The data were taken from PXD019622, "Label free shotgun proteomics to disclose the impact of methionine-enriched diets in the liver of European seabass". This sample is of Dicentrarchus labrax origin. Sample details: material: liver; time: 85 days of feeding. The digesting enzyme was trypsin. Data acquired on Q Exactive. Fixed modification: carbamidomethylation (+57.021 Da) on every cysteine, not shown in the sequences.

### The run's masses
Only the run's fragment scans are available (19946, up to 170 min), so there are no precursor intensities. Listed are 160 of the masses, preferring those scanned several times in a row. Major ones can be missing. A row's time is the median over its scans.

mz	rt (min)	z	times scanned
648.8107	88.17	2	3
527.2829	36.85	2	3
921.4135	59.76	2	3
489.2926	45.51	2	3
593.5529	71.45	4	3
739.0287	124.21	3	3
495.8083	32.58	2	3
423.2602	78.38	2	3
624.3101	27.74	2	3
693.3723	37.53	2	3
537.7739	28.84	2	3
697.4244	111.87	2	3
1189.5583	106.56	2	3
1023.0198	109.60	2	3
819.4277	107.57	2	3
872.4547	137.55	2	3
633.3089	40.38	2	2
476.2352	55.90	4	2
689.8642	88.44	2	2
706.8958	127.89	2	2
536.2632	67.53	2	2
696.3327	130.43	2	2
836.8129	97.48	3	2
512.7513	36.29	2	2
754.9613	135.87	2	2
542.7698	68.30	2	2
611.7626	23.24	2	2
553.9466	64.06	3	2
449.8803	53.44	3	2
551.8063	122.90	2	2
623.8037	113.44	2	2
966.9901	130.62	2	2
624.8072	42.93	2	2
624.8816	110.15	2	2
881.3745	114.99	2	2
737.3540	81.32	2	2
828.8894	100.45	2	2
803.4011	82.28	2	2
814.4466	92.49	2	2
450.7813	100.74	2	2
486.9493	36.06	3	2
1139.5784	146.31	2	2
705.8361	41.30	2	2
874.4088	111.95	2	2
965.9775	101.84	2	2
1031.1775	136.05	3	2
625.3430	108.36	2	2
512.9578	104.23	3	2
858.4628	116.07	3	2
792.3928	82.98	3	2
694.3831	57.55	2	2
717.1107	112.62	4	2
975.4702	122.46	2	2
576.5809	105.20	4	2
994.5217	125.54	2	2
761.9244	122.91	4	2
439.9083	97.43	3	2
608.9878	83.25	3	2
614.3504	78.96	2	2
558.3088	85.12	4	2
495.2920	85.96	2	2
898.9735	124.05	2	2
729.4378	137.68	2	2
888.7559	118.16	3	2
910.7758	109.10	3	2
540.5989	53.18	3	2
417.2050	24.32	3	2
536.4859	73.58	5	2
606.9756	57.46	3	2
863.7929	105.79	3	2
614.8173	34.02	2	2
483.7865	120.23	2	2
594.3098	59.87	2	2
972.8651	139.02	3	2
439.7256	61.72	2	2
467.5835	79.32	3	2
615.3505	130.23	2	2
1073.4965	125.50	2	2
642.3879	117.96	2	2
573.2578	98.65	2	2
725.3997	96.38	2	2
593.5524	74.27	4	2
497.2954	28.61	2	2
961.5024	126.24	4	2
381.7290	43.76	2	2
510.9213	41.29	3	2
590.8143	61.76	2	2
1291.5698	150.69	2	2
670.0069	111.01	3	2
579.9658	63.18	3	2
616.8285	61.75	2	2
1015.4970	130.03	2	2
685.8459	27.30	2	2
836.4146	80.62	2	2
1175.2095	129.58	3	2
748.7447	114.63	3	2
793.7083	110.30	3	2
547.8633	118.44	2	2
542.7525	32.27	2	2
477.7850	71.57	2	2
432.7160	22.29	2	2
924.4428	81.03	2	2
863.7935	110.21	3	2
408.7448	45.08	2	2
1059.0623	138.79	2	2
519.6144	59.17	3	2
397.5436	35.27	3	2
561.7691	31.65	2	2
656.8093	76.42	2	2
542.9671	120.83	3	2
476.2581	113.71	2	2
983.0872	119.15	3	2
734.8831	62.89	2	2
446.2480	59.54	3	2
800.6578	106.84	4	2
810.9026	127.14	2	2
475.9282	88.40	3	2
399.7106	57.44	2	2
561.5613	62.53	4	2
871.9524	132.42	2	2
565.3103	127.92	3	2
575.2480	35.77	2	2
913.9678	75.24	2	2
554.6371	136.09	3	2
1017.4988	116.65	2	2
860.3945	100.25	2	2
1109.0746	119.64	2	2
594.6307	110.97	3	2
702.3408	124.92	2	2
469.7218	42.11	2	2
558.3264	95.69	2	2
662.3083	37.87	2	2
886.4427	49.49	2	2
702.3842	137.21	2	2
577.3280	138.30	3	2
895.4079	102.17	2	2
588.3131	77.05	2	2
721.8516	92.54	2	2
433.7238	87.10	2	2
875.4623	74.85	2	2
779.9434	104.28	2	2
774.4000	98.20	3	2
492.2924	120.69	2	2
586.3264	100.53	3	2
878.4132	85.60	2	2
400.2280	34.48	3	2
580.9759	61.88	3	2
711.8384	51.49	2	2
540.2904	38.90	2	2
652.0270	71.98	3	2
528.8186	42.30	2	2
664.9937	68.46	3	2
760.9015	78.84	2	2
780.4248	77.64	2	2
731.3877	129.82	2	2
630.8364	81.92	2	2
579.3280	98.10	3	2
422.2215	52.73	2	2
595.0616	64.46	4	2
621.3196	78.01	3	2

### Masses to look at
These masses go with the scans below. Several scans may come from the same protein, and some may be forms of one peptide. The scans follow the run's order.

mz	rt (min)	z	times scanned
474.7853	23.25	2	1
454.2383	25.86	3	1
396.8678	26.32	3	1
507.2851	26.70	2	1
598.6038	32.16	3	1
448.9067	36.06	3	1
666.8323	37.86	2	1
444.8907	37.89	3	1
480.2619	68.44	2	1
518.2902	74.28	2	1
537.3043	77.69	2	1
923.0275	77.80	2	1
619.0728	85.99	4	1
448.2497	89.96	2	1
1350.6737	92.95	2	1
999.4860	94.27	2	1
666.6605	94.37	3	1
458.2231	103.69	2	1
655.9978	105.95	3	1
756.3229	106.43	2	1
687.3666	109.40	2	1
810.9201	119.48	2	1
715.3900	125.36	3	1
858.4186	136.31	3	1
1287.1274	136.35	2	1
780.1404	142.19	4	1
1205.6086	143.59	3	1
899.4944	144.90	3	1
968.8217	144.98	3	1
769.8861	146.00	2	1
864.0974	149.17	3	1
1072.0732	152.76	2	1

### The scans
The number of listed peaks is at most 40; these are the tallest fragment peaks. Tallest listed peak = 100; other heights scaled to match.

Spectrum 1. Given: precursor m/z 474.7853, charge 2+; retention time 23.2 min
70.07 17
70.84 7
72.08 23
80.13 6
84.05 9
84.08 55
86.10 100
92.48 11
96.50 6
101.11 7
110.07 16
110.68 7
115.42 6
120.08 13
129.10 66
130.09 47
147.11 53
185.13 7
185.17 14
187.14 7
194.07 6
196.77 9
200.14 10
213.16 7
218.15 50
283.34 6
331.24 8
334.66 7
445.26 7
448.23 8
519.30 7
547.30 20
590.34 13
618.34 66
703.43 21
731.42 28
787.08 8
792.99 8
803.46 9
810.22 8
Assignments: y1 (147.11), y2 (218.15), y3 (331.24), b4 (448.23), b5 (547.30), b6 (618.34), b7 (731.42), y1-H2O (129.10), y1-NH3 (130.09), y2-H2O (200.14), a5 (519.30), a6 (590.34), a7 (703.43), AL internal (185.13), V immonium (72.08), K-NH3 immonium (84.08), L/I immonium (86.10), K immonium (101.11)
First choice: RAYGVALAK (confidence 0.99)

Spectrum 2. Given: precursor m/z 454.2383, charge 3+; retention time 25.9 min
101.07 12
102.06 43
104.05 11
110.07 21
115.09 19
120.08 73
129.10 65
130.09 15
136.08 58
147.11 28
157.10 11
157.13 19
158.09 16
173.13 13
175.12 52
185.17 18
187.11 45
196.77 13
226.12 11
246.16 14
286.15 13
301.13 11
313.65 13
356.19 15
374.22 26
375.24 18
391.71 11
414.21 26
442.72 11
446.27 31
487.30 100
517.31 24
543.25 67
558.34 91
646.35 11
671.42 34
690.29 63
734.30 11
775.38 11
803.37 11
Assignments: y1 (175.12), y2 (246.16), y3 (374.22), y4 (487.30), y5 (558.34), y6 (671.42), b2 (286.15), b3 (414.21), b4 (543.25), b5 (690.29), b6 (803.37), y1-NH3 (158.09), a6 (775.38), Q immonium (101.07), E immonium (102.06), M immonium (104.05)
First choice: REQEM(+15.99)IALQAR (confidence 0.99)

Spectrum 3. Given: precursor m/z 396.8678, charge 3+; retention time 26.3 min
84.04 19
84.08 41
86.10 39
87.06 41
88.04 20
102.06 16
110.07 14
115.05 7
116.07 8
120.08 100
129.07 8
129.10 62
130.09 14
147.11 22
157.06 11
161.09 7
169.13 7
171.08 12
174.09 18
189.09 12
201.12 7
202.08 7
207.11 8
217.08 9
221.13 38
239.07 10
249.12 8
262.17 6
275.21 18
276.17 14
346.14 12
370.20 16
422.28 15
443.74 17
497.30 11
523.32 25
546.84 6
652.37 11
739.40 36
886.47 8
Assignments: y1 (147.11), y2 (275.21), y3 (422.28), y4 (523.32), y4++ (262.17), y5 (652.37), y6 (739.40), y6++ (370.20), y7 (886.47), y7++ (443.74), b2 (202.08), y1-H2O (129.10), y1-NH3 (130.09), a1 (87.06), a2 (174.09), ST-CO internal (161.09), ST-H2O internal (171.08), ST internal (189.09), SE internal (217.08), TF-CO internal (221.13), TF internal (249.12), FK internal (276.17), E-H2O immonium (84.04), K-NH3 immonium (84.08), E immonium (102.06), F immonium (120.08)
First choice: NSTFSETFKK (confidence 0.99)

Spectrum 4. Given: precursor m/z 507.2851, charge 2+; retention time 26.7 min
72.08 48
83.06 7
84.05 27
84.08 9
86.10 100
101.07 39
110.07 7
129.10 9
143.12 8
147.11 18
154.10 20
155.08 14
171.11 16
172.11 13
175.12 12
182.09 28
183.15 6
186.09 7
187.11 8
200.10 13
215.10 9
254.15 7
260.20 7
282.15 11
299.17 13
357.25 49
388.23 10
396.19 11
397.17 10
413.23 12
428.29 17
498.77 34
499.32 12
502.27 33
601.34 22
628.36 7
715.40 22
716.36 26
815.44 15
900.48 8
Assignments: y1 (147.11), y2 (260.20), y3 (357.25), y4 (428.29), y5 (499.32), y6 (628.36), y7 (715.40), y9 (900.48), b2 (171.11), b3 (299.17), y1-H2O (129.10), y8-H2O++ (413.23), b3-NH3 (282.15), a2 (143.12), GQ internal (186.09), E-H2O immonium (84.05), K-NH3 immonium (84.08), L/I immonium (86.10), Q immonium (101.07)
First choice: LGQSEAAPLK (confidence 0.99)
Probable second peptide in the scan: QAVDVNVNR, 2+, precursor 507.77. Ions: y1 (175.12), b2 (200.10), y3 (388.23), y4 (502.27), y5 (601.34), y7 (815.44)

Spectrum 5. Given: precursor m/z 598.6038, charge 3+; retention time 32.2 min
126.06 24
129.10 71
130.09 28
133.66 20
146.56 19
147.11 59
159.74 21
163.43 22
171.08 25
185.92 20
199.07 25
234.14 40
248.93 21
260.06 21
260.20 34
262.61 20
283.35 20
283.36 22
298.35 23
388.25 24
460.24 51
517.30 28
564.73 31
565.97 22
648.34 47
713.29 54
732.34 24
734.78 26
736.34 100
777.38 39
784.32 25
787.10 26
Assignments: y1 (147.11), y2 (260.20), y3 (388.25), y4 (517.30), y5 (648.34), y6 (777.38), y12++ (732.34), y1-H2O (129.10), y1-NH3 (130.09), b2-NH3 (199.07), b6-NH3 (713.29), b7-NH3 (784.32), b10-H2O++ (564.73)
First choice: QSDNREASEEMEQLK (confidence 0.99)

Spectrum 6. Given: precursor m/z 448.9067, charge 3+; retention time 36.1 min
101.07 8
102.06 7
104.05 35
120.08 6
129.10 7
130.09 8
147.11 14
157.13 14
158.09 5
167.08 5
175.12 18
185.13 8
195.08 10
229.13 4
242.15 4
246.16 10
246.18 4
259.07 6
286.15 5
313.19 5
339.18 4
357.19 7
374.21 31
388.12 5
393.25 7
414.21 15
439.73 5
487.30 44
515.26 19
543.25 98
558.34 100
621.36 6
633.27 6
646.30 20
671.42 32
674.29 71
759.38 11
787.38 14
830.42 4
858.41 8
Relative to scan 2, the neutral mass is about 15.99 Da lighter. The peaks in common include that scan's b3, b4, y1, y2, y3, y4, y5 and y6. Moved by the same mass: scan 2's b5 to 674.29, b6 to 787.38.
Assignments: y1 (175.12), y2 (246.16), y3 (374.21), y4 (487.30), y5 (558.34), y6 (671.42), b2 (286.15), b3 (414.21), b4 (543.25), b5 (674.29), b6 (787.38), b7 (858.41), y1-NH3 (158.09), y2-NH3 (229.13), y3-NH3 (357.19), a4 (515.26), a5 (646.30), a6 (759.38), a7 (830.42), IA-CO internal (157.13), IA internal (185.13), LQ internal (242.15), ALQ internal (313.19), Q immonium (101.07), E immonium (102.06), M immonium (104.05)
First choice: REQEMIALQAR (confidence 0.99)

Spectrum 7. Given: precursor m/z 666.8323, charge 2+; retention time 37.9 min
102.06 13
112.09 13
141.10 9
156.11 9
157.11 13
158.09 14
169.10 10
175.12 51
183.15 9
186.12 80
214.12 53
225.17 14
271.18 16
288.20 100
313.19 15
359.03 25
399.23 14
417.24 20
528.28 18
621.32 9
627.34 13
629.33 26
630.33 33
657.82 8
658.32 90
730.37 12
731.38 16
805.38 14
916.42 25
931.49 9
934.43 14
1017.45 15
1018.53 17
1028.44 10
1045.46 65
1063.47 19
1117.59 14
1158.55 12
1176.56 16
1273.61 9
Assignments: y1 (175.12), y2 (288.20), y3 (417.24), y6 (805.38), y7 (934.43), y8 (1063.47), y9 (1176.56), b3 (399.23), b4 (528.28), b5 (627.34), b7 (916.42), b8 (1045.46), b9 (1158.55), y1-H2O (157.11), y1-NH3 (158.09), y2-NH3 (271.18), b8-NH3 (1028.44), parent-H2O++ (657.82), parent-NH3++ (658.32), E immonium (102.06), R-NH3 immonium (112.09)
First choice: RLEEVCEELR (confidence 0.99)

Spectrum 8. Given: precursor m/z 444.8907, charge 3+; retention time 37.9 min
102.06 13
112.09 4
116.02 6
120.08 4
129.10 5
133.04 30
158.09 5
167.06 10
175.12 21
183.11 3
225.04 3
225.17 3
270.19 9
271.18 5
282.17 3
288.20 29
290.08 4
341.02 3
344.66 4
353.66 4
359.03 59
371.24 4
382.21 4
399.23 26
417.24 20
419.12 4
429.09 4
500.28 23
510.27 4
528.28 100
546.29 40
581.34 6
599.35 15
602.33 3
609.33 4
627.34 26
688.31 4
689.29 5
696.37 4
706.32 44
The same neutral mass as scan 7, at another charge and at about the same time. Shared peaks include scan 7's b3, b4, b5, y1, y2 and y3.
Assignments: y1 (175.12), y2 (288.20), y3 (417.24), y4 (546.29), y5 (706.32), y5++ (353.66), b2 (270.19), b3 (399.23), b4 (528.28), b5 (627.34), y1-NH3 (158.09), y2-NH3 (271.18), y5-H2O (688.31), y5-NH3 (689.29), y5-H2O++ (344.66), b3-NH3 (382.21), b4-H2O (510.27), b5-H2O (609.33), a3 (371.24), a4 (500.28), a5 (599.35), CE internal (290.08), CEE internal (419.12), E immonium (102.06), R-NH3 immonium (112.09), C(cam) immonium (133.04)
First choice: RLEEVCEELR (confidence 0.99)

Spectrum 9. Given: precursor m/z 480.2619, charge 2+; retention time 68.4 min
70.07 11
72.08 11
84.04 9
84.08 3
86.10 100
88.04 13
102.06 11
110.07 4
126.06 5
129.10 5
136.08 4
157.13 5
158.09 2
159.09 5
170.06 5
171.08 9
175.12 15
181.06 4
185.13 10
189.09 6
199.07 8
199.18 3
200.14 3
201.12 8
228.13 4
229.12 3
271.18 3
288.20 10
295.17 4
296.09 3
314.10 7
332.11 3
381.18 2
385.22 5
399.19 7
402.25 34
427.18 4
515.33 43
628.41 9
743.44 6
Assignments: y1 (175.12), y2 (288.20), y3 (402.25), y4 (515.33), y5 (628.41), y6 (743.44), b3 (332.11), y1-NH3 (158.09), y2-NH3 (271.18), y3-NH3 (385.22), b2-H2O (199.07), b3-H2O (314.10), b4-H2O (427.18), a1 (102.06), a2 (189.09), LN-CO internal (200.14), DL-CO internal (201.12), LN internal (228.13), DL internal (229.12), E-H2O immonium (84.04), L/I immonium (86.10), D immonium (88.04)
First choice: ESDLLNLR (confidence 0.99)

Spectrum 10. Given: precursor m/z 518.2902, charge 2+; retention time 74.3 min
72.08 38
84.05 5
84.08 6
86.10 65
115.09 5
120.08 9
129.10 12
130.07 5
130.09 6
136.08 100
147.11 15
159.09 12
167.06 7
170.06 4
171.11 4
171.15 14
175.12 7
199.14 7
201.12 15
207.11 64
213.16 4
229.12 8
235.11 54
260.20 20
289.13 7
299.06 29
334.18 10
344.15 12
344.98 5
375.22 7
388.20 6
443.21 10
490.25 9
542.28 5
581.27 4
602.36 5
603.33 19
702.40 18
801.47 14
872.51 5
Assignments: y1 (147.11), y2 (260.20), y3 (375.22), y4 (490.25), y5 (603.33), y6 (702.40), y7 (801.47), y8 (872.51), b2 (235.11), b3 (334.18), y1-H2O (129.10), y1-NH3 (130.09), a2 (207.11), AV internal (171.11), VV-CO internal (171.15), VV internal (199.14), LD-CO internal (201.12), VL internal (213.16), LD internal (229.12), LDD internal (344.15), VLDD internal (443.21), V immonium (72.08), K-NH3 immonium (84.08), L/I immonium (86.10), Y immonium (136.08)
First choice: YAVVLDDIK (confidence 0.99)

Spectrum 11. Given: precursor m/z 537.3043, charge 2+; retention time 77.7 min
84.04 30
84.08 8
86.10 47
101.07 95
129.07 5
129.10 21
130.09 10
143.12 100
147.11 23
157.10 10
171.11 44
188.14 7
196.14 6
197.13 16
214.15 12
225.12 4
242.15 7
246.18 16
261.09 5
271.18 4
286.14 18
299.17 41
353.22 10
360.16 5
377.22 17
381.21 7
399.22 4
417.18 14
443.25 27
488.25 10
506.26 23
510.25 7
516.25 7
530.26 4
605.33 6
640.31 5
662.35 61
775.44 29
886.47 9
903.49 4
Assignments: y1 (147.11), y2 (246.18), y3 (377.22), y4 (506.26), y5 (605.33), y6 (662.35), y7 (775.44), y8 (903.49), b2 (171.11), b3 (299.17), y1-H2O (129.10), y1-NH3 (130.09), y4-H2O (488.25), y8-NH3 (886.47), y8-H2O++ (443.25), a2 (143.12), a3 (271.18), GV internal (157.10), LQ-CO internal (214.15), LQ internal (242.15), EM internal (261.09), GVE internal (286.14), VEM internal (360.16), IGVE internal (399.22), GVEM internal (417.18), E-H2O immonium (84.04), K-NH3 immonium (84.08), L/I immonium (86.10), Q immonium (101.07)
First choice: GLQIGVEMVK (confidence 0.99)

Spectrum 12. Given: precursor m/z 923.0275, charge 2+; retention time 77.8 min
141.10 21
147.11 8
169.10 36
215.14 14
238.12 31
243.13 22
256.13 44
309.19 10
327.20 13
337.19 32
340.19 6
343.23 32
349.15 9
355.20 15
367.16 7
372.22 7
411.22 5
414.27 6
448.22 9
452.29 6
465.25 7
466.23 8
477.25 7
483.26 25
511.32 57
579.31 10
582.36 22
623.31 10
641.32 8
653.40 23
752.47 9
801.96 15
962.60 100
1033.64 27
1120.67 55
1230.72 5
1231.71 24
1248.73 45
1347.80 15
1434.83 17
Assignments: y1 (147.11), y3 (343.23), y4 (414.27), y5 (511.32), y6 (582.36), y7 (653.40), y8 (752.47), y10 (962.60), y11 (1033.64), y12 (1120.67), y13 (1248.73), y14 (1347.80), y15 (1434.83), y17++ (801.96), b2 (243.13), b3 (340.19), b4 (411.22), y13-H2O (1230.72), y13-NH3 (1231.71), b6-H2O (579.31), a2 (215.14), PA-CO internal (141.10), PA internal (169.10), PAS-H2O internal (238.12), PAS internal (256.13), APAP internal (337.19), PASV internal (355.20), PLVAA internal (452.29), PASVQ internal (483.26)
First choice: IEPASVQSAPLVAAPAPVK (confidence 0.99)

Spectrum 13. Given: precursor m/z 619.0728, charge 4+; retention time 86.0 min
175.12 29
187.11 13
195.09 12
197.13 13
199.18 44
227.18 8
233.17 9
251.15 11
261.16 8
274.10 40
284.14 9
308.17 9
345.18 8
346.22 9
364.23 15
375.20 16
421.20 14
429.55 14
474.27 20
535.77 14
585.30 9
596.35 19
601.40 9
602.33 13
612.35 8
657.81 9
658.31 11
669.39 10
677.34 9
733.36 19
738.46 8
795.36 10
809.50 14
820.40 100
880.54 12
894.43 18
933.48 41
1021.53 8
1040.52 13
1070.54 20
Assignments: y1 (175.12), y3 (375.20), y4 (474.27), y5 (602.33), y6 (733.36), y7 (820.40), y8 (933.48), y9 (1070.54), y9++ (535.77), y11++ (677.34), b2 (227.18), b3 (364.23), b9 (1021.53), y5-NH3 (585.30), b3-H2O (346.22), a2 (199.18), HG internal (195.09), VP internal (197.13), IH internal (251.15), PW internal (284.14), IHG internal (308.17), PWH internal (421.20)
First choice: LIHGLKDEDVPWHISMQVAER (confidence 0.99)

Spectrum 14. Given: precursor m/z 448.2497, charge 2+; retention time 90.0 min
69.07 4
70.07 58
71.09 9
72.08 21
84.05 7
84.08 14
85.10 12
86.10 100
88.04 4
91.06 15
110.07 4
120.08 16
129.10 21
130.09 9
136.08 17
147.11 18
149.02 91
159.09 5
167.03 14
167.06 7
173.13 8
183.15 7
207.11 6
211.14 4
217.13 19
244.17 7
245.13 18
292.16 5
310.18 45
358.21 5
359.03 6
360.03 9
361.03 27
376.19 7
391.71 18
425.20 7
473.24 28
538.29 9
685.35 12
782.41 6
Assignments: y1 (147.11), y2 (310.18), y3 (425.20), y4 (538.29), y5 (685.35), y6 (782.41), y6++ (391.71), b2 (211.14), b3 (358.21), y1-H2O (129.10), y1-NH3 (130.09), y2-H2O (292.16), a2 (183.15), PF-CO internal (217.13), PF internal (245.13), FLD internal (376.19), PFLD internal (473.24), P immonium (70.07), K-NH3 immonium (84.08), L/I immonium (86.10), D immonium (88.04), F immonium (120.08), Y immonium (136.08)
First choice: IPFLDYK (confidence 0.99)

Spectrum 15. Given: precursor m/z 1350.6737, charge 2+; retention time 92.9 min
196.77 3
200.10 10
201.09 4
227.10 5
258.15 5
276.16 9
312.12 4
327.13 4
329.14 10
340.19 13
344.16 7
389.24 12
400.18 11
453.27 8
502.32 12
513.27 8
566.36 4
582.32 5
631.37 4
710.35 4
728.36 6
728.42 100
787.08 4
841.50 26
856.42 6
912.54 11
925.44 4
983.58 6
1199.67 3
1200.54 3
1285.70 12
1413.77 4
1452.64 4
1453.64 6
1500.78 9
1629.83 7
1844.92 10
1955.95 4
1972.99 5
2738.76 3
Assignments: y2 (276.16), y3 (389.24), y4 (502.32), y5 (631.37), y6 (728.42), y7 (841.50), y8 (912.54), y9 (983.58), y12 (1285.70), y13 (1413.77), y14 (1500.78), y15 (1629.83), y17 (1844.92), y18 (1972.99), b2 (200.10), b3 (329.14), b4 (400.18), b5 (513.27), b7 (728.36), b8 (856.42), b11 (1200.54), y2-H2O (258.15), y18-NH3 (1955.95), b3-NH3 (312.12), b7-H2O (710.35), b9-H2O (925.44), EA internal (201.09), PE internal (227.10), LPE internal (340.19), SQQ internal (344.16), LPEL internal (453.27), PELLE internal (582.32)
First choice: AQEALSQQSQESQSNTAALPELLEK (confidence 0.99)

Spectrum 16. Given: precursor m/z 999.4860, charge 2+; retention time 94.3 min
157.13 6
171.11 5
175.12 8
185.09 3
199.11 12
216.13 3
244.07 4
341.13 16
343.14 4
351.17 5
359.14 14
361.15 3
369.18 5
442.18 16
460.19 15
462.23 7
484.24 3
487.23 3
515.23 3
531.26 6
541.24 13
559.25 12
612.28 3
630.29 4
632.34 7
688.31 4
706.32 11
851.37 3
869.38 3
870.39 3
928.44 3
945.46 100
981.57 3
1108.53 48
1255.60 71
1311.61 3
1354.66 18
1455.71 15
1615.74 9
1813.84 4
Assignments: y1 (175.12), y4 (462.23), y6 (632.34), y9 (945.46), y10 (1108.53), y11 (1255.60), y12 (1354.66), y13 (1455.71), y14 (1615.74), y16 (1813.84), y9-NH3 (928.44), a2 (157.13), AV internal (171.11), PS internal (185.09), PT internal (199.11), PTC-H2O internal (341.13), CTV-H2O internal (343.14), PTC internal (359.14), CTV internal (361.15), PTCT internal (460.19), PSEAV internal (484.24), PTCTV internal (559.25), PTCTVF internal (706.32)
First choice: AIPTCTVFYPSEAVSAER (confidence 0.99)

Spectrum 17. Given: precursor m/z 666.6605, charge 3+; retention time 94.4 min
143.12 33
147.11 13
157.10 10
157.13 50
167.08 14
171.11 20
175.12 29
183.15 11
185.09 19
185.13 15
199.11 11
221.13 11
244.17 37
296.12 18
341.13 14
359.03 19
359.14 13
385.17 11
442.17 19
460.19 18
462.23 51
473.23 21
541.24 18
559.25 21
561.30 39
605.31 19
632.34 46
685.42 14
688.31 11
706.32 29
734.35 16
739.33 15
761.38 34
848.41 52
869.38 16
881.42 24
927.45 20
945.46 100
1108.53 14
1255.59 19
The same neutral mass as scan 16, in a different charge state and at about the same time. Recurring here: scan 16's y1, y4, y6, y9, y10 and y11.
Assignments: y1 (175.12), y4 (462.23), y5 (561.30), y6 (632.34), y7 (761.38), y8 (848.41), y9 (945.46), y9++ (473.23), y10 (1108.53), y11 (1255.59), b2 (185.13), y9-H2O (927.45), a2 (157.13), AV-CO internal (143.12), PS-CO internal (157.10), PS-H2O internal (167.08), AV internal (171.11), PS internal (185.09), PT internal (199.11), PTC-H2O internal (341.13), PTC internal (359.14), PSEA internal (385.17), PTCT internal (460.19), PTCTV internal (559.25), PTCTVF internal (706.32)
First choice: AIPTCTVFYPSEAVSAER (confidence 0.99)

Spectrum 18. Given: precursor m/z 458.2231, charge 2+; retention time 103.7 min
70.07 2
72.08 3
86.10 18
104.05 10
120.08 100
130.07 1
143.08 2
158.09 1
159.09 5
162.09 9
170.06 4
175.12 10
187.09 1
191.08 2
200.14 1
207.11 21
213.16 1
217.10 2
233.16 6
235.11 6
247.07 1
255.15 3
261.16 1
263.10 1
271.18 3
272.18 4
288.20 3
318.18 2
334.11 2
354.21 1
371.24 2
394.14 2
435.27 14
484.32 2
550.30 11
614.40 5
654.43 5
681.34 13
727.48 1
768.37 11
Assignments: y1 (175.12), y2 (288.20), y3 (435.27), y4 (550.30), y5 (681.34), y6 (768.37), b2 (235.11), y1-NH3 (158.09), y2-NH3 (271.18), b2-H2O (217.10), a2 (207.11), FL-CO internal (233.16), MD internal (247.07), FL internal (261.16), DF internal (263.10), SMD internal (334.11), MDF internal (394.14), L/I immonium (86.10), M immonium (104.05), F immonium (120.08)
First choice: FSMDFLR (confidence 0.99)

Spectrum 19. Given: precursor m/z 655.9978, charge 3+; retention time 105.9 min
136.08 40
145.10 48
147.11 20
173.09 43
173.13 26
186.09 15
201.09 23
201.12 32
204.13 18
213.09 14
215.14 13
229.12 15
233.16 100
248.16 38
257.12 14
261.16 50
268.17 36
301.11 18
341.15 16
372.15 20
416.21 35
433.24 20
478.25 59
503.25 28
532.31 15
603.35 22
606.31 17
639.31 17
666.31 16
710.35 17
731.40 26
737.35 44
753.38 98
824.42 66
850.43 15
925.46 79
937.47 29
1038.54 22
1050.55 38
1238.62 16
Assignments: y1 (147.11), y2 (248.16), y4 (478.25), y5 (606.31), y6 (753.38), y7 (824.42), y8 (925.46), y9 (1038.54), y11 (1238.62), b2 (173.09), b3-H2O (268.17), b7-H2O (639.31), b8-H2O (710.35), a2 (145.10), AN internal (186.09), AE internal (201.09), ID-CO internal (201.12), TI internal (215.14), ID internal (229.12), ANA internal (257.12), DAN internal (301.11), DANA internal (372.15), LTAF internal (433.24)
First choice: ATIDANAAAELTAFQTETK (confidence 0.99)

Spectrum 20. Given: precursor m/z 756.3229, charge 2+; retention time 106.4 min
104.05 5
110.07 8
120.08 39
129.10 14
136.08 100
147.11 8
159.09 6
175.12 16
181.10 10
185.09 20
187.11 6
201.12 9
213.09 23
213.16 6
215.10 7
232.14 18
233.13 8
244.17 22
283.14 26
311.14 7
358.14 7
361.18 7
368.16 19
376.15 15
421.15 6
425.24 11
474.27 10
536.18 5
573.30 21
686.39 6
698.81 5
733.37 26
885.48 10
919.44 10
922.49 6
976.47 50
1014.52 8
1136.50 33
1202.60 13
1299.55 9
Assignments: y1 (175.12), y2 (232.14), y3 (361.18), y4 (474.27), y6 (733.37), y7 (919.44), y8 (976.47), y9 (1136.50), y10 (1299.55), y11++ (698.81), b2 (213.09), b3 (376.15), b4 (536.18), b3-H2O (358.14), a2 (185.09), VL internal (213.16), PYC internal (421.15), Y immonium (136.08), W immonium (159.09)
First choice: DPYCGWCVLEGR (confidence 0.99)

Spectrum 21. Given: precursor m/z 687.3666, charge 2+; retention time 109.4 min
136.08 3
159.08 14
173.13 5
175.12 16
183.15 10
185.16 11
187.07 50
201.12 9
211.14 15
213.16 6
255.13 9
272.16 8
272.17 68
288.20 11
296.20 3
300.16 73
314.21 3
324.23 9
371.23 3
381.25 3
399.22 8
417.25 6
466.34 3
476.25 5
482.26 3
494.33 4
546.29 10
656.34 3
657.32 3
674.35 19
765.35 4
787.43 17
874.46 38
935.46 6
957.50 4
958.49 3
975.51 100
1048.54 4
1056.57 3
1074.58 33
Assignments: y1 (175.12), y2 (288.20), y3 (417.25), y4 (546.29), y5 (674.35), y6 (787.43), y7 (874.46), y8 (975.51), y9 (1074.58), b2 (187.07), b3 (300.16), b4 (399.22), y5-H2O (656.34), y5-NH3 (657.32), y8-NH3 (958.49), y9-H2O (1056.57), b5-H2O (482.26), a2 (159.08), a3 (272.16), a4 (371.23), VT-CO internal (173.13), LV-CO internal (185.16), VT internal (201.12), LV internal (213.16), LVT-H2O internal (296.20), LVT internal (314.21)
First choice: DALVTSLQEELR (confidence 0.99)
Probable second peptide in the scan: IPLLGLGTYGDPR, 2+, precursor 686.38. Ions: b2 (211.14), y2 (272.17), b3 (324.23), b5 (494.33), y7 (765.35), y9 (935.46), y10 (1048.54)

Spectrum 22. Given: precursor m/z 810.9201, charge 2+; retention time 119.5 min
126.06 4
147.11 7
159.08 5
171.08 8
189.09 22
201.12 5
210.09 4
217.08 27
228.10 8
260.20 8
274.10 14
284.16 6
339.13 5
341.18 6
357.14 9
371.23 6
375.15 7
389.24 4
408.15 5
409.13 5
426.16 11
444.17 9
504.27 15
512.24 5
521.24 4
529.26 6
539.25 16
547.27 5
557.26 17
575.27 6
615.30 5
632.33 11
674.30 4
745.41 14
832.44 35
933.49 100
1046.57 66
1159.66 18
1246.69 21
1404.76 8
Assignments: y1 (147.11), y2 (260.20), y3 (389.24), y4 (504.27), y5 (632.33), y6 (745.41), y7 (832.44), y8 (933.49), y9 (1046.57), y10 (1159.66), y11 (1246.69), y13 (1404.76), b2 (217.08), b3 (274.10), b4 (375.15), b6 (575.27), y3-H2O (371.23), y5-NH3 (615.30), b4-H2O (357.14), b5-H2O (444.17), b6-H2O (557.26), a2 (189.09), a6 (547.27), GT internal (159.08), SL internal (201.12)
First choice: SEGTSLITSLQDELK (confidence 0.99)

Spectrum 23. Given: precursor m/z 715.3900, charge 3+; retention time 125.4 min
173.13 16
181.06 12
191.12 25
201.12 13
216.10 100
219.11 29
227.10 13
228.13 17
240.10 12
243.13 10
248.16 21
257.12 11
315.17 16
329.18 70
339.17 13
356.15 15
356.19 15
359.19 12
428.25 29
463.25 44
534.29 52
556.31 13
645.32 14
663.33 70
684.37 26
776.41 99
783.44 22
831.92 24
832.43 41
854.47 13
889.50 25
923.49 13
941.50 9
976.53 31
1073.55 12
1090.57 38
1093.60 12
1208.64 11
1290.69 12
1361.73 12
Assignments: y2 (248.16), y4 (463.25), y5 (534.29), y6 (663.33), y7 (776.41), y8 (889.50), y9 (976.53), y10 (1090.57), y12 (1290.69), y13 (1361.73), b2 (216.10), b3 (329.18), b4 (428.25), b5 (556.31), b6 (684.37), b7 (783.44), b8 (854.47), b9 (941.50), y3-NH3 (359.19), y6-H2O (645.32), y10-NH3 (1073.55), b9-H2O (923.49), SI-CO internal (173.13), SI internal (201.12), VQ internal (228.13), LE internal (243.13), QQ internal (257.12), SIN internal (315.17), VQQ internal (356.19)
First choice: SQLVQQVASINSLLEASQTK (confidence 0.99)

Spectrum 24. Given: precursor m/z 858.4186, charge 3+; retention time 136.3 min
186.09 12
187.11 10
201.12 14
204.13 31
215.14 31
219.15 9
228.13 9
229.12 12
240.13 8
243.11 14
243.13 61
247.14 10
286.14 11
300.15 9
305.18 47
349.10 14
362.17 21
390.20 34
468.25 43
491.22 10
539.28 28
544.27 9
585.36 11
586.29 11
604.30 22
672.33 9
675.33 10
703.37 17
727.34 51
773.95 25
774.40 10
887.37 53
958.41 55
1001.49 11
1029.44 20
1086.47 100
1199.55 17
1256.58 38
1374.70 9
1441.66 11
Assignments: y2 (204.13), y3 (305.18), y4 (468.25), y5 (539.28), y7 (727.34), y8 (887.37), y9 (958.41), y10 (1029.44), y11 (1086.47), y12 (1199.55), y13 (1256.58), y15 (1441.66), b2 (243.13), b3 (390.20), b5 (604.30), b6 (703.37), b7 (774.40), b14 (1374.70), y2-NH3 (187.11), b5-H2O (586.29), b10-H2O (1001.49), a2 (215.14), GQ internal (186.09), SL internal (201.12), FV-CO internal (219.15), GLG internal (228.13), GQG internal (243.11), FV internal (247.14), DVA internal (286.14), CGM internal (349.10), FVD internal (362.17), EFVD internal (491.22)
First choice: LEFVDVATGSLGQGLGAACGMAYTGK (confidence 0.99)

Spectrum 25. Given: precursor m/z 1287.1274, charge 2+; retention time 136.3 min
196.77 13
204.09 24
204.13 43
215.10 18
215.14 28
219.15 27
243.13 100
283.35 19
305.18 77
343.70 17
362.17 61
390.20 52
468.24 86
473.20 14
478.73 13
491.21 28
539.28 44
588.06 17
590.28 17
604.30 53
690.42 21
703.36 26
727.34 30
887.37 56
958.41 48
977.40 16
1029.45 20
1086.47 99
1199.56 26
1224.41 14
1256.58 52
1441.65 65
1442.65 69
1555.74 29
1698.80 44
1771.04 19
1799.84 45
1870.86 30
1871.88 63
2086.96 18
The same neutral mass as scan 24, in a different charge state and at about the same time. Shared peaks include scan 24's y7, y8, y9, y10, y11, y12, y13 and y15.
Assignments: y2 (204.13), y3 (305.18), y4 (468.24), y5 (539.28), y7 (727.34), y8 (887.37), y9 (958.41), y10 (1029.45), y11 (1086.47), y12 (1199.56), y13 (1256.58), y15 (1441.65), y18 (1698.80), y19 (1799.84), y20 (1870.86), b2 (243.13), b3 (390.20), b5 (604.30), b6 (703.36), a2 (215.14), VD internal (215.10), FVD internal (362.17), EFVD internal (491.21), y15 M+1 (1442.65)
First choice: LEFVDVATGSLGQGLGAACGMAYTGK (confidence 0.99)

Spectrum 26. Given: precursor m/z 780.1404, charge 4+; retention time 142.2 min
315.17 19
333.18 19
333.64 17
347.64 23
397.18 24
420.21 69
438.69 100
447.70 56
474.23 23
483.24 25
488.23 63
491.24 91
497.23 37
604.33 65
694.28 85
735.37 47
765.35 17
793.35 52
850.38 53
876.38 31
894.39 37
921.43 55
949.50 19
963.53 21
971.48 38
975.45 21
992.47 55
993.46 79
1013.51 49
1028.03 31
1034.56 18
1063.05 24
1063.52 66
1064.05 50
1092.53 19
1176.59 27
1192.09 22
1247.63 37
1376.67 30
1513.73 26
Assignments: y3 (333.18), y4 (420.21), y5 (491.24), y6 (604.33), y7 (735.37), y9 (921.43), y10 (992.47), y12 (1176.59), y13 (1247.63), y14 (1376.67), y15 (1513.73), y21++ (1013.51), y22++ (1063.05), b6 (694.28), b6++ (347.64), b7 (793.35), b7++ (397.18), b8 (894.39), b8++ (447.70), b9 (993.46), b9++ (497.23), b10 (1092.53), b19++ (971.48), b20++ (1028.03), b24++ (1192.09), y3-H2O (315.17), b8-H2O (876.38), b8-H2O++ (438.69), b9-H2O (975.45), b9-H2O++ (488.23), a7 (765.35)
First choice: (-17.03)-QSDKDHVTVVGAGITLHEALAAADMLASEGK (confidence 0.99)

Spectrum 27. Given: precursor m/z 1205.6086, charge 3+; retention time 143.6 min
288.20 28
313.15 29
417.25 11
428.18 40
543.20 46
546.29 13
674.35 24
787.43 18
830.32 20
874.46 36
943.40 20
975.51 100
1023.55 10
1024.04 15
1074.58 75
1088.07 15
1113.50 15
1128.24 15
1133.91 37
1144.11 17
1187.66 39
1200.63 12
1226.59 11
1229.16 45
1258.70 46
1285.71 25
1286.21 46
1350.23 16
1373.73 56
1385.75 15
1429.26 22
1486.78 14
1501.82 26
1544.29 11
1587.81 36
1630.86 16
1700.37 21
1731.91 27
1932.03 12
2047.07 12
Compared with scan 21, this peptide measures about 2241.09 Da heavier. The peaks in common include scan 21's y2, y3, y4, y5, y6, y7, y8 and y9.
Assignments: y2 (288.20), y3 (417.25), y4 (546.29), y5 (674.35), y6 (787.43), y7 (874.46), y8 (975.51), y9 (1074.58), y10 (1187.66), y11 (1258.70), y12 (1373.73), y13 (1501.82), y14 (1630.86), y15 (1731.91), y17 (1932.03), y18++ (1023.55), y20++ (1144.11), y22++ (1229.16), y23++ (1285.71), y24++ (1350.23), y25++ (1385.75), y26++ (1429.26), y27++ (1486.78), y28++ (1544.29), y29++ (1587.81), y31++ (1700.37), y31+++ (1133.91), b3 (313.15), PQSD internal (428.18), PQSDD internal (543.20), y18++ M+1 (1024.04), y23++ M+1 (1286.21)
First choice: NTPQSDDSAELGLLQNSLTEKDALVTSLQEELR (confidence 0.99)

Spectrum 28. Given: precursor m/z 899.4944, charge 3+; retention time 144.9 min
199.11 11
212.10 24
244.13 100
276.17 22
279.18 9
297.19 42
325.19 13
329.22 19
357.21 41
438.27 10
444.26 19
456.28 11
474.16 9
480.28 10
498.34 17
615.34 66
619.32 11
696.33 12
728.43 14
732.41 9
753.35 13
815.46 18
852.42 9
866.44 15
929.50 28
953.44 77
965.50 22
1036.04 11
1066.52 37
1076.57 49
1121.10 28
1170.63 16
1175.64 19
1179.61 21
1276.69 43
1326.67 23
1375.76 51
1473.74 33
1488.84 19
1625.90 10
Assignments: y2 (276.17), y5 (615.34), y6 (728.43), y7 (815.46), y8 (929.50), y9 (1076.57), y10 (1175.64), y11 (1276.69), y12 (1375.76), y13 (1488.84), y14 (1625.90), y19++ (1036.04), y21++ (1121.10), y22++ (1170.63), b3 (244.13), b4 (357.21), b5 (456.28), b5-H2O (438.27), a4 (329.22)
First choice: TAALVGISTAADHIVTVFNSLPLETR (confidence 0.99)

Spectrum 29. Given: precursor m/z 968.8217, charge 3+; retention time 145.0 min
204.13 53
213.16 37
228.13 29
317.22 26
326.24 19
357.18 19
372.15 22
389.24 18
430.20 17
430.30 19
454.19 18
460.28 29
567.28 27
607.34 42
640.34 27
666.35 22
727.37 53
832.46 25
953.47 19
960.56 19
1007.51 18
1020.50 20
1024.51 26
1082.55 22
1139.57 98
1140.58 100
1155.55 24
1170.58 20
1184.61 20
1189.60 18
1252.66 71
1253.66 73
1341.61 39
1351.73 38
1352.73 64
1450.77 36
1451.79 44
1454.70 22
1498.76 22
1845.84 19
Assignments: y2 (204.13), y3 (317.22), y4 (430.30), y8 (832.46), y9 (960.56), y13 (1450.77), y22++ (1189.60), b4 (430.20), b6 (640.34), b7 (727.37), b9 (953.47), b10 (1024.51), b11 (1155.55), b13 (1341.61), b14 (1454.70), b17 (1845.84), VLI internal (326.24), y13 M+1 (1451.79)
First choice: ASRDPLSPEAMGEIFEDVKDMGVLIGK (confidence 0.99)
Probable second peptide in the scan: LNAGEVVIGDGGFVFALEK, 2+, precursor 968.01. Ions: b2 (228.13), y3 (389.24), y4 (460.28), y5 (607.34), b12 (1082.55), y11 (1139.57), y12 (1252.66), y13 (1351.73)

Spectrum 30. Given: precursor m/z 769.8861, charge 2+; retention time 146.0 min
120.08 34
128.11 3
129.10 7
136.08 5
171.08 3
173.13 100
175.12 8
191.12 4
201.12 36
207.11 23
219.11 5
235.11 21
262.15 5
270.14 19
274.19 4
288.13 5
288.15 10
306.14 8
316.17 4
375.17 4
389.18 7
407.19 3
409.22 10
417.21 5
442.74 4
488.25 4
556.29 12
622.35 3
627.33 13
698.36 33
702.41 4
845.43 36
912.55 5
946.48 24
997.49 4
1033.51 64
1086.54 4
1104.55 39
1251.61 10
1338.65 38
Assignments: y1 (175.12), y2 (262.15), y3 (409.22), y4 (556.29), y5 (627.33), y6 (698.36), y7 (845.43), y8 (946.48), y9 (1033.51), y10 (1104.55), y11 (1251.61), y12 (1338.65), b2 (201.12), b3 (288.15), y10-H2O (1086.54), b3-H2O (270.14), b4-H2O (417.21), b5-H2O (488.25), a2 (173.13), FA-CO internal (191.12), SF-CO internal (207.11), FA internal (219.11), SF internal (235.11), SFA-H2O internal (288.13), SFA internal (306.14), FAST internal (407.19), F immonium (120.08)
First choice: TVSFASTFAAFFSR (confidence 0.99)

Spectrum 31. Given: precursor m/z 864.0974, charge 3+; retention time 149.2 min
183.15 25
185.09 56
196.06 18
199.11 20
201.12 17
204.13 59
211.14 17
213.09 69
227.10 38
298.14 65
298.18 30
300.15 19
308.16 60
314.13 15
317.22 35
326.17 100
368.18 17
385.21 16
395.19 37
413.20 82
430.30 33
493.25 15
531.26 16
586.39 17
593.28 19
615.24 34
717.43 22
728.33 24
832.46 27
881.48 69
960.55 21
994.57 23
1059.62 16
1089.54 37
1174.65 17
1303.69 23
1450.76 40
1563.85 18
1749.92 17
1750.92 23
Relative to scan 29, this peptide measures about 314.17 Da lighter. The peaks in common include scan 29's y2, y3, y4, y8, y9 and y13. Shifted by that mass: scan 29's b6 to 326.17 (b3 here), b7 to 413.20 (b4 here).
Assignments: y2 (204.13), y3 (317.22), y4 (430.30), y6 (586.39), y7 (717.43), y8 (832.46), y9 (960.55), y10 (1059.62), y11 (1174.65), y12 (1303.69), y13 (1450.76), y14 (1563.85), y16 (1749.92), y20++ (1089.54), b2 (213.09), b3 (326.17), b4 (413.20), b3-H2O (308.16), b4-H2O (395.19), a2 (185.09), a3 (298.18), a4 (385.21), PL-CO internal (183.15), PE-CO internal (199.11), LS internal (201.12), PL internal (211.14), PE internal (227.10), PEA internal (298.14), GEI internal (300.15), SPE internal (314.13), PEAMGE internal (615.24), y16 M+1 (1750.92)
First choice: DPLSPEAMGEIFEDVKDMGVLIGK (confidence 0.99)

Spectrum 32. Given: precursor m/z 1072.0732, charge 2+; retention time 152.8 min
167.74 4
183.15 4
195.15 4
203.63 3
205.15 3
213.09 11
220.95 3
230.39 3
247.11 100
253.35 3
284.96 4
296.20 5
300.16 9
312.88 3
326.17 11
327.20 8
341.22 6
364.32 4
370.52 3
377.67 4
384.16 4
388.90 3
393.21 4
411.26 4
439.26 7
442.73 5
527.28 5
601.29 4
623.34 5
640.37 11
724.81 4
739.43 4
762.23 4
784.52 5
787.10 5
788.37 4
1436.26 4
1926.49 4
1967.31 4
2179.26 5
Assignments: -
First choice: not identified

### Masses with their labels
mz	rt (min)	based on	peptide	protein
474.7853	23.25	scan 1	RAYGVALAK	tktb
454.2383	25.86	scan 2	REQEM(+15.99)IALQAR	Ribosome binding protein 1a (A0A8C4DB07)
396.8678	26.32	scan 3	NSTFSETFKK	tktb
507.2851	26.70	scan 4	LGQSEAAPLK	tktb
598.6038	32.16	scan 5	QSDNREASEEMEQLK	Ribosome binding protein 1a (A0A8C4DB07)
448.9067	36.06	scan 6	REQEMIALQAR	Ribosome binding protein 1a (A0A8C4DB07)
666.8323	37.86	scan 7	RLEEVCEELR	Ribosome binding protein 1a (A0A8C4DB07)
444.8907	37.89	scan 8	RLEEVCEELR	Ribosome binding protein 1a (A0A8C4DB07)
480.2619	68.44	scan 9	ESDLLNLR	tktb
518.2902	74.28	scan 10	YAVVLDDIK	Coatomer subunit epsilon (A0A8C4HGC4)
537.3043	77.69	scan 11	GLQIGVEMVK	Alanine--glyoxylate aminotransferase 2, mitochondrial (A0A8C4HAX1)
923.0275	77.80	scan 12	IEPASVQSAPLVAAPAPVK	Ribosome binding protein 1a (A0A8C4DB07)
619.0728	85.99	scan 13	LIHGLKDEDVPWHISMQVAER	Palmitoyl-protein thioesterase ABHD10, mitochondrial (A0A8P4KE15)
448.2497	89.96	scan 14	IPFLDYK	Plexin b2a, tandem duplicate 1 (A0A8C4EG40)
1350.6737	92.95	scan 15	AQEALSQQSQESQSNTAALPELLEK	Ribosome binding protein 1a (A0A8C4DB07)
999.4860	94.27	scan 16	AIPTCTVFYPSEAVSAER	tktb
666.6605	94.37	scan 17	AIPTCTVFYPSEAVSAER	tktb
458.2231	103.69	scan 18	FSMDFLR	Palmitoyl-protein thioesterase ABHD10, mitochondrial (A0A8P4KE15)
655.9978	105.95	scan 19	ATIDANAAAELTAFQTETK	Ribosome binding protein 1a (A0A8C4DB07)
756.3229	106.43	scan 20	DPYCGWCVLEGR	Plexin b2a, tandem duplicate 1 (A0A8C4EG40)
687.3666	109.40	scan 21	DALVTSLQEELR	Ribosome binding protein 1a (A0A8C4DB07)
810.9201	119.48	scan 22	SEGTSLITSLQDELK	Ribosome binding protein 1a (A0A8C4DB07)
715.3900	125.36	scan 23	SQLVQQVASINSLLEASQTK	Ribosome binding protein 1a (A0A8C4DB07)
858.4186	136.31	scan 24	LEFVDVATGSLGQGLGAACGMAYTGK	tktb
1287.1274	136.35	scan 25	LEFVDVATGSLGQGLGAACGMAYTGK	tktb
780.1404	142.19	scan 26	(-17.03)-QSDKDHVTVVGAGITLHEALAAADMLASEGK	tktb
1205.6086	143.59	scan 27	NTPQSDDSAELGLLQNSLTEKDALVTSLQEELR	Ribosome binding protein 1a (A0A8C4DB07)
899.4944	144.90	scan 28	TAALVGISTAADHIVTVFNSLPLETR	Palmitoyl-protein thioesterase ABHD10, mitochondrial (A0A8P4KE15)
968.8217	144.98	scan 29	ASRDPLSPEAMGEIFEDVKDMGVLIGK	Alanine--glyoxylate aminotransferase 2, mitochondrial (A0A8C4HAX1)
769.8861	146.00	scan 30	TVSFASTFAAFFSR	tktb
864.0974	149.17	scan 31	DPLSPEAMGEIFEDVKDMGVLIGK	Alanine--glyoxylate aminotransferase 2, mitochondrial (A0A8C4HAX1)
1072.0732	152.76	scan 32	no label	-

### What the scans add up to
- Scans 1, 3, 4, 9, 16, 17, 24, 25, 26 and 30: 8 peptides of Transketolase (tktb, A0A8C4HB22). These scans cover residues 94-101, 115-140, 187-196, 323-331, 348-357, 386-399, 443-460 and 501-531 of its 629 residues.
- Scans 2, 5, 6, 7, 8, 12, 15, 19, 21, 22, 23 and 27: 10 peptides of Ribosome binding protein 1a (A0A8C4DB07). These scans cover residues 165-183, 465-475, 597-606, 665-684, 742-756, 767-799, 805-823, 850-874 and 962-976 of its 1160 residues.
- Scans 11, 29 and 31: 3 peptides of Alanine--glyoxylate aminotransferase 2, mitochondrial (LOC127370292, A0A8C4HAX1). These scans cover residues 439-448 and 451-477 of its 516 residues.
- Scans 13, 18 and 28: 3 peptides of Palmitoyl-protein thioesterase ABHD10, mitochondrial (A0A8P4KE15). These scans cover residues 178-203, 226-232 and 252-272 of its 314 residues.
- Scans 14 and 20: 2 peptides of Plexin b2a, tandem duplicate 1 (LOC127358667, A0A8C4EG40). These scans cover residues 502-513 and 1301-1307 of its 1865 residues.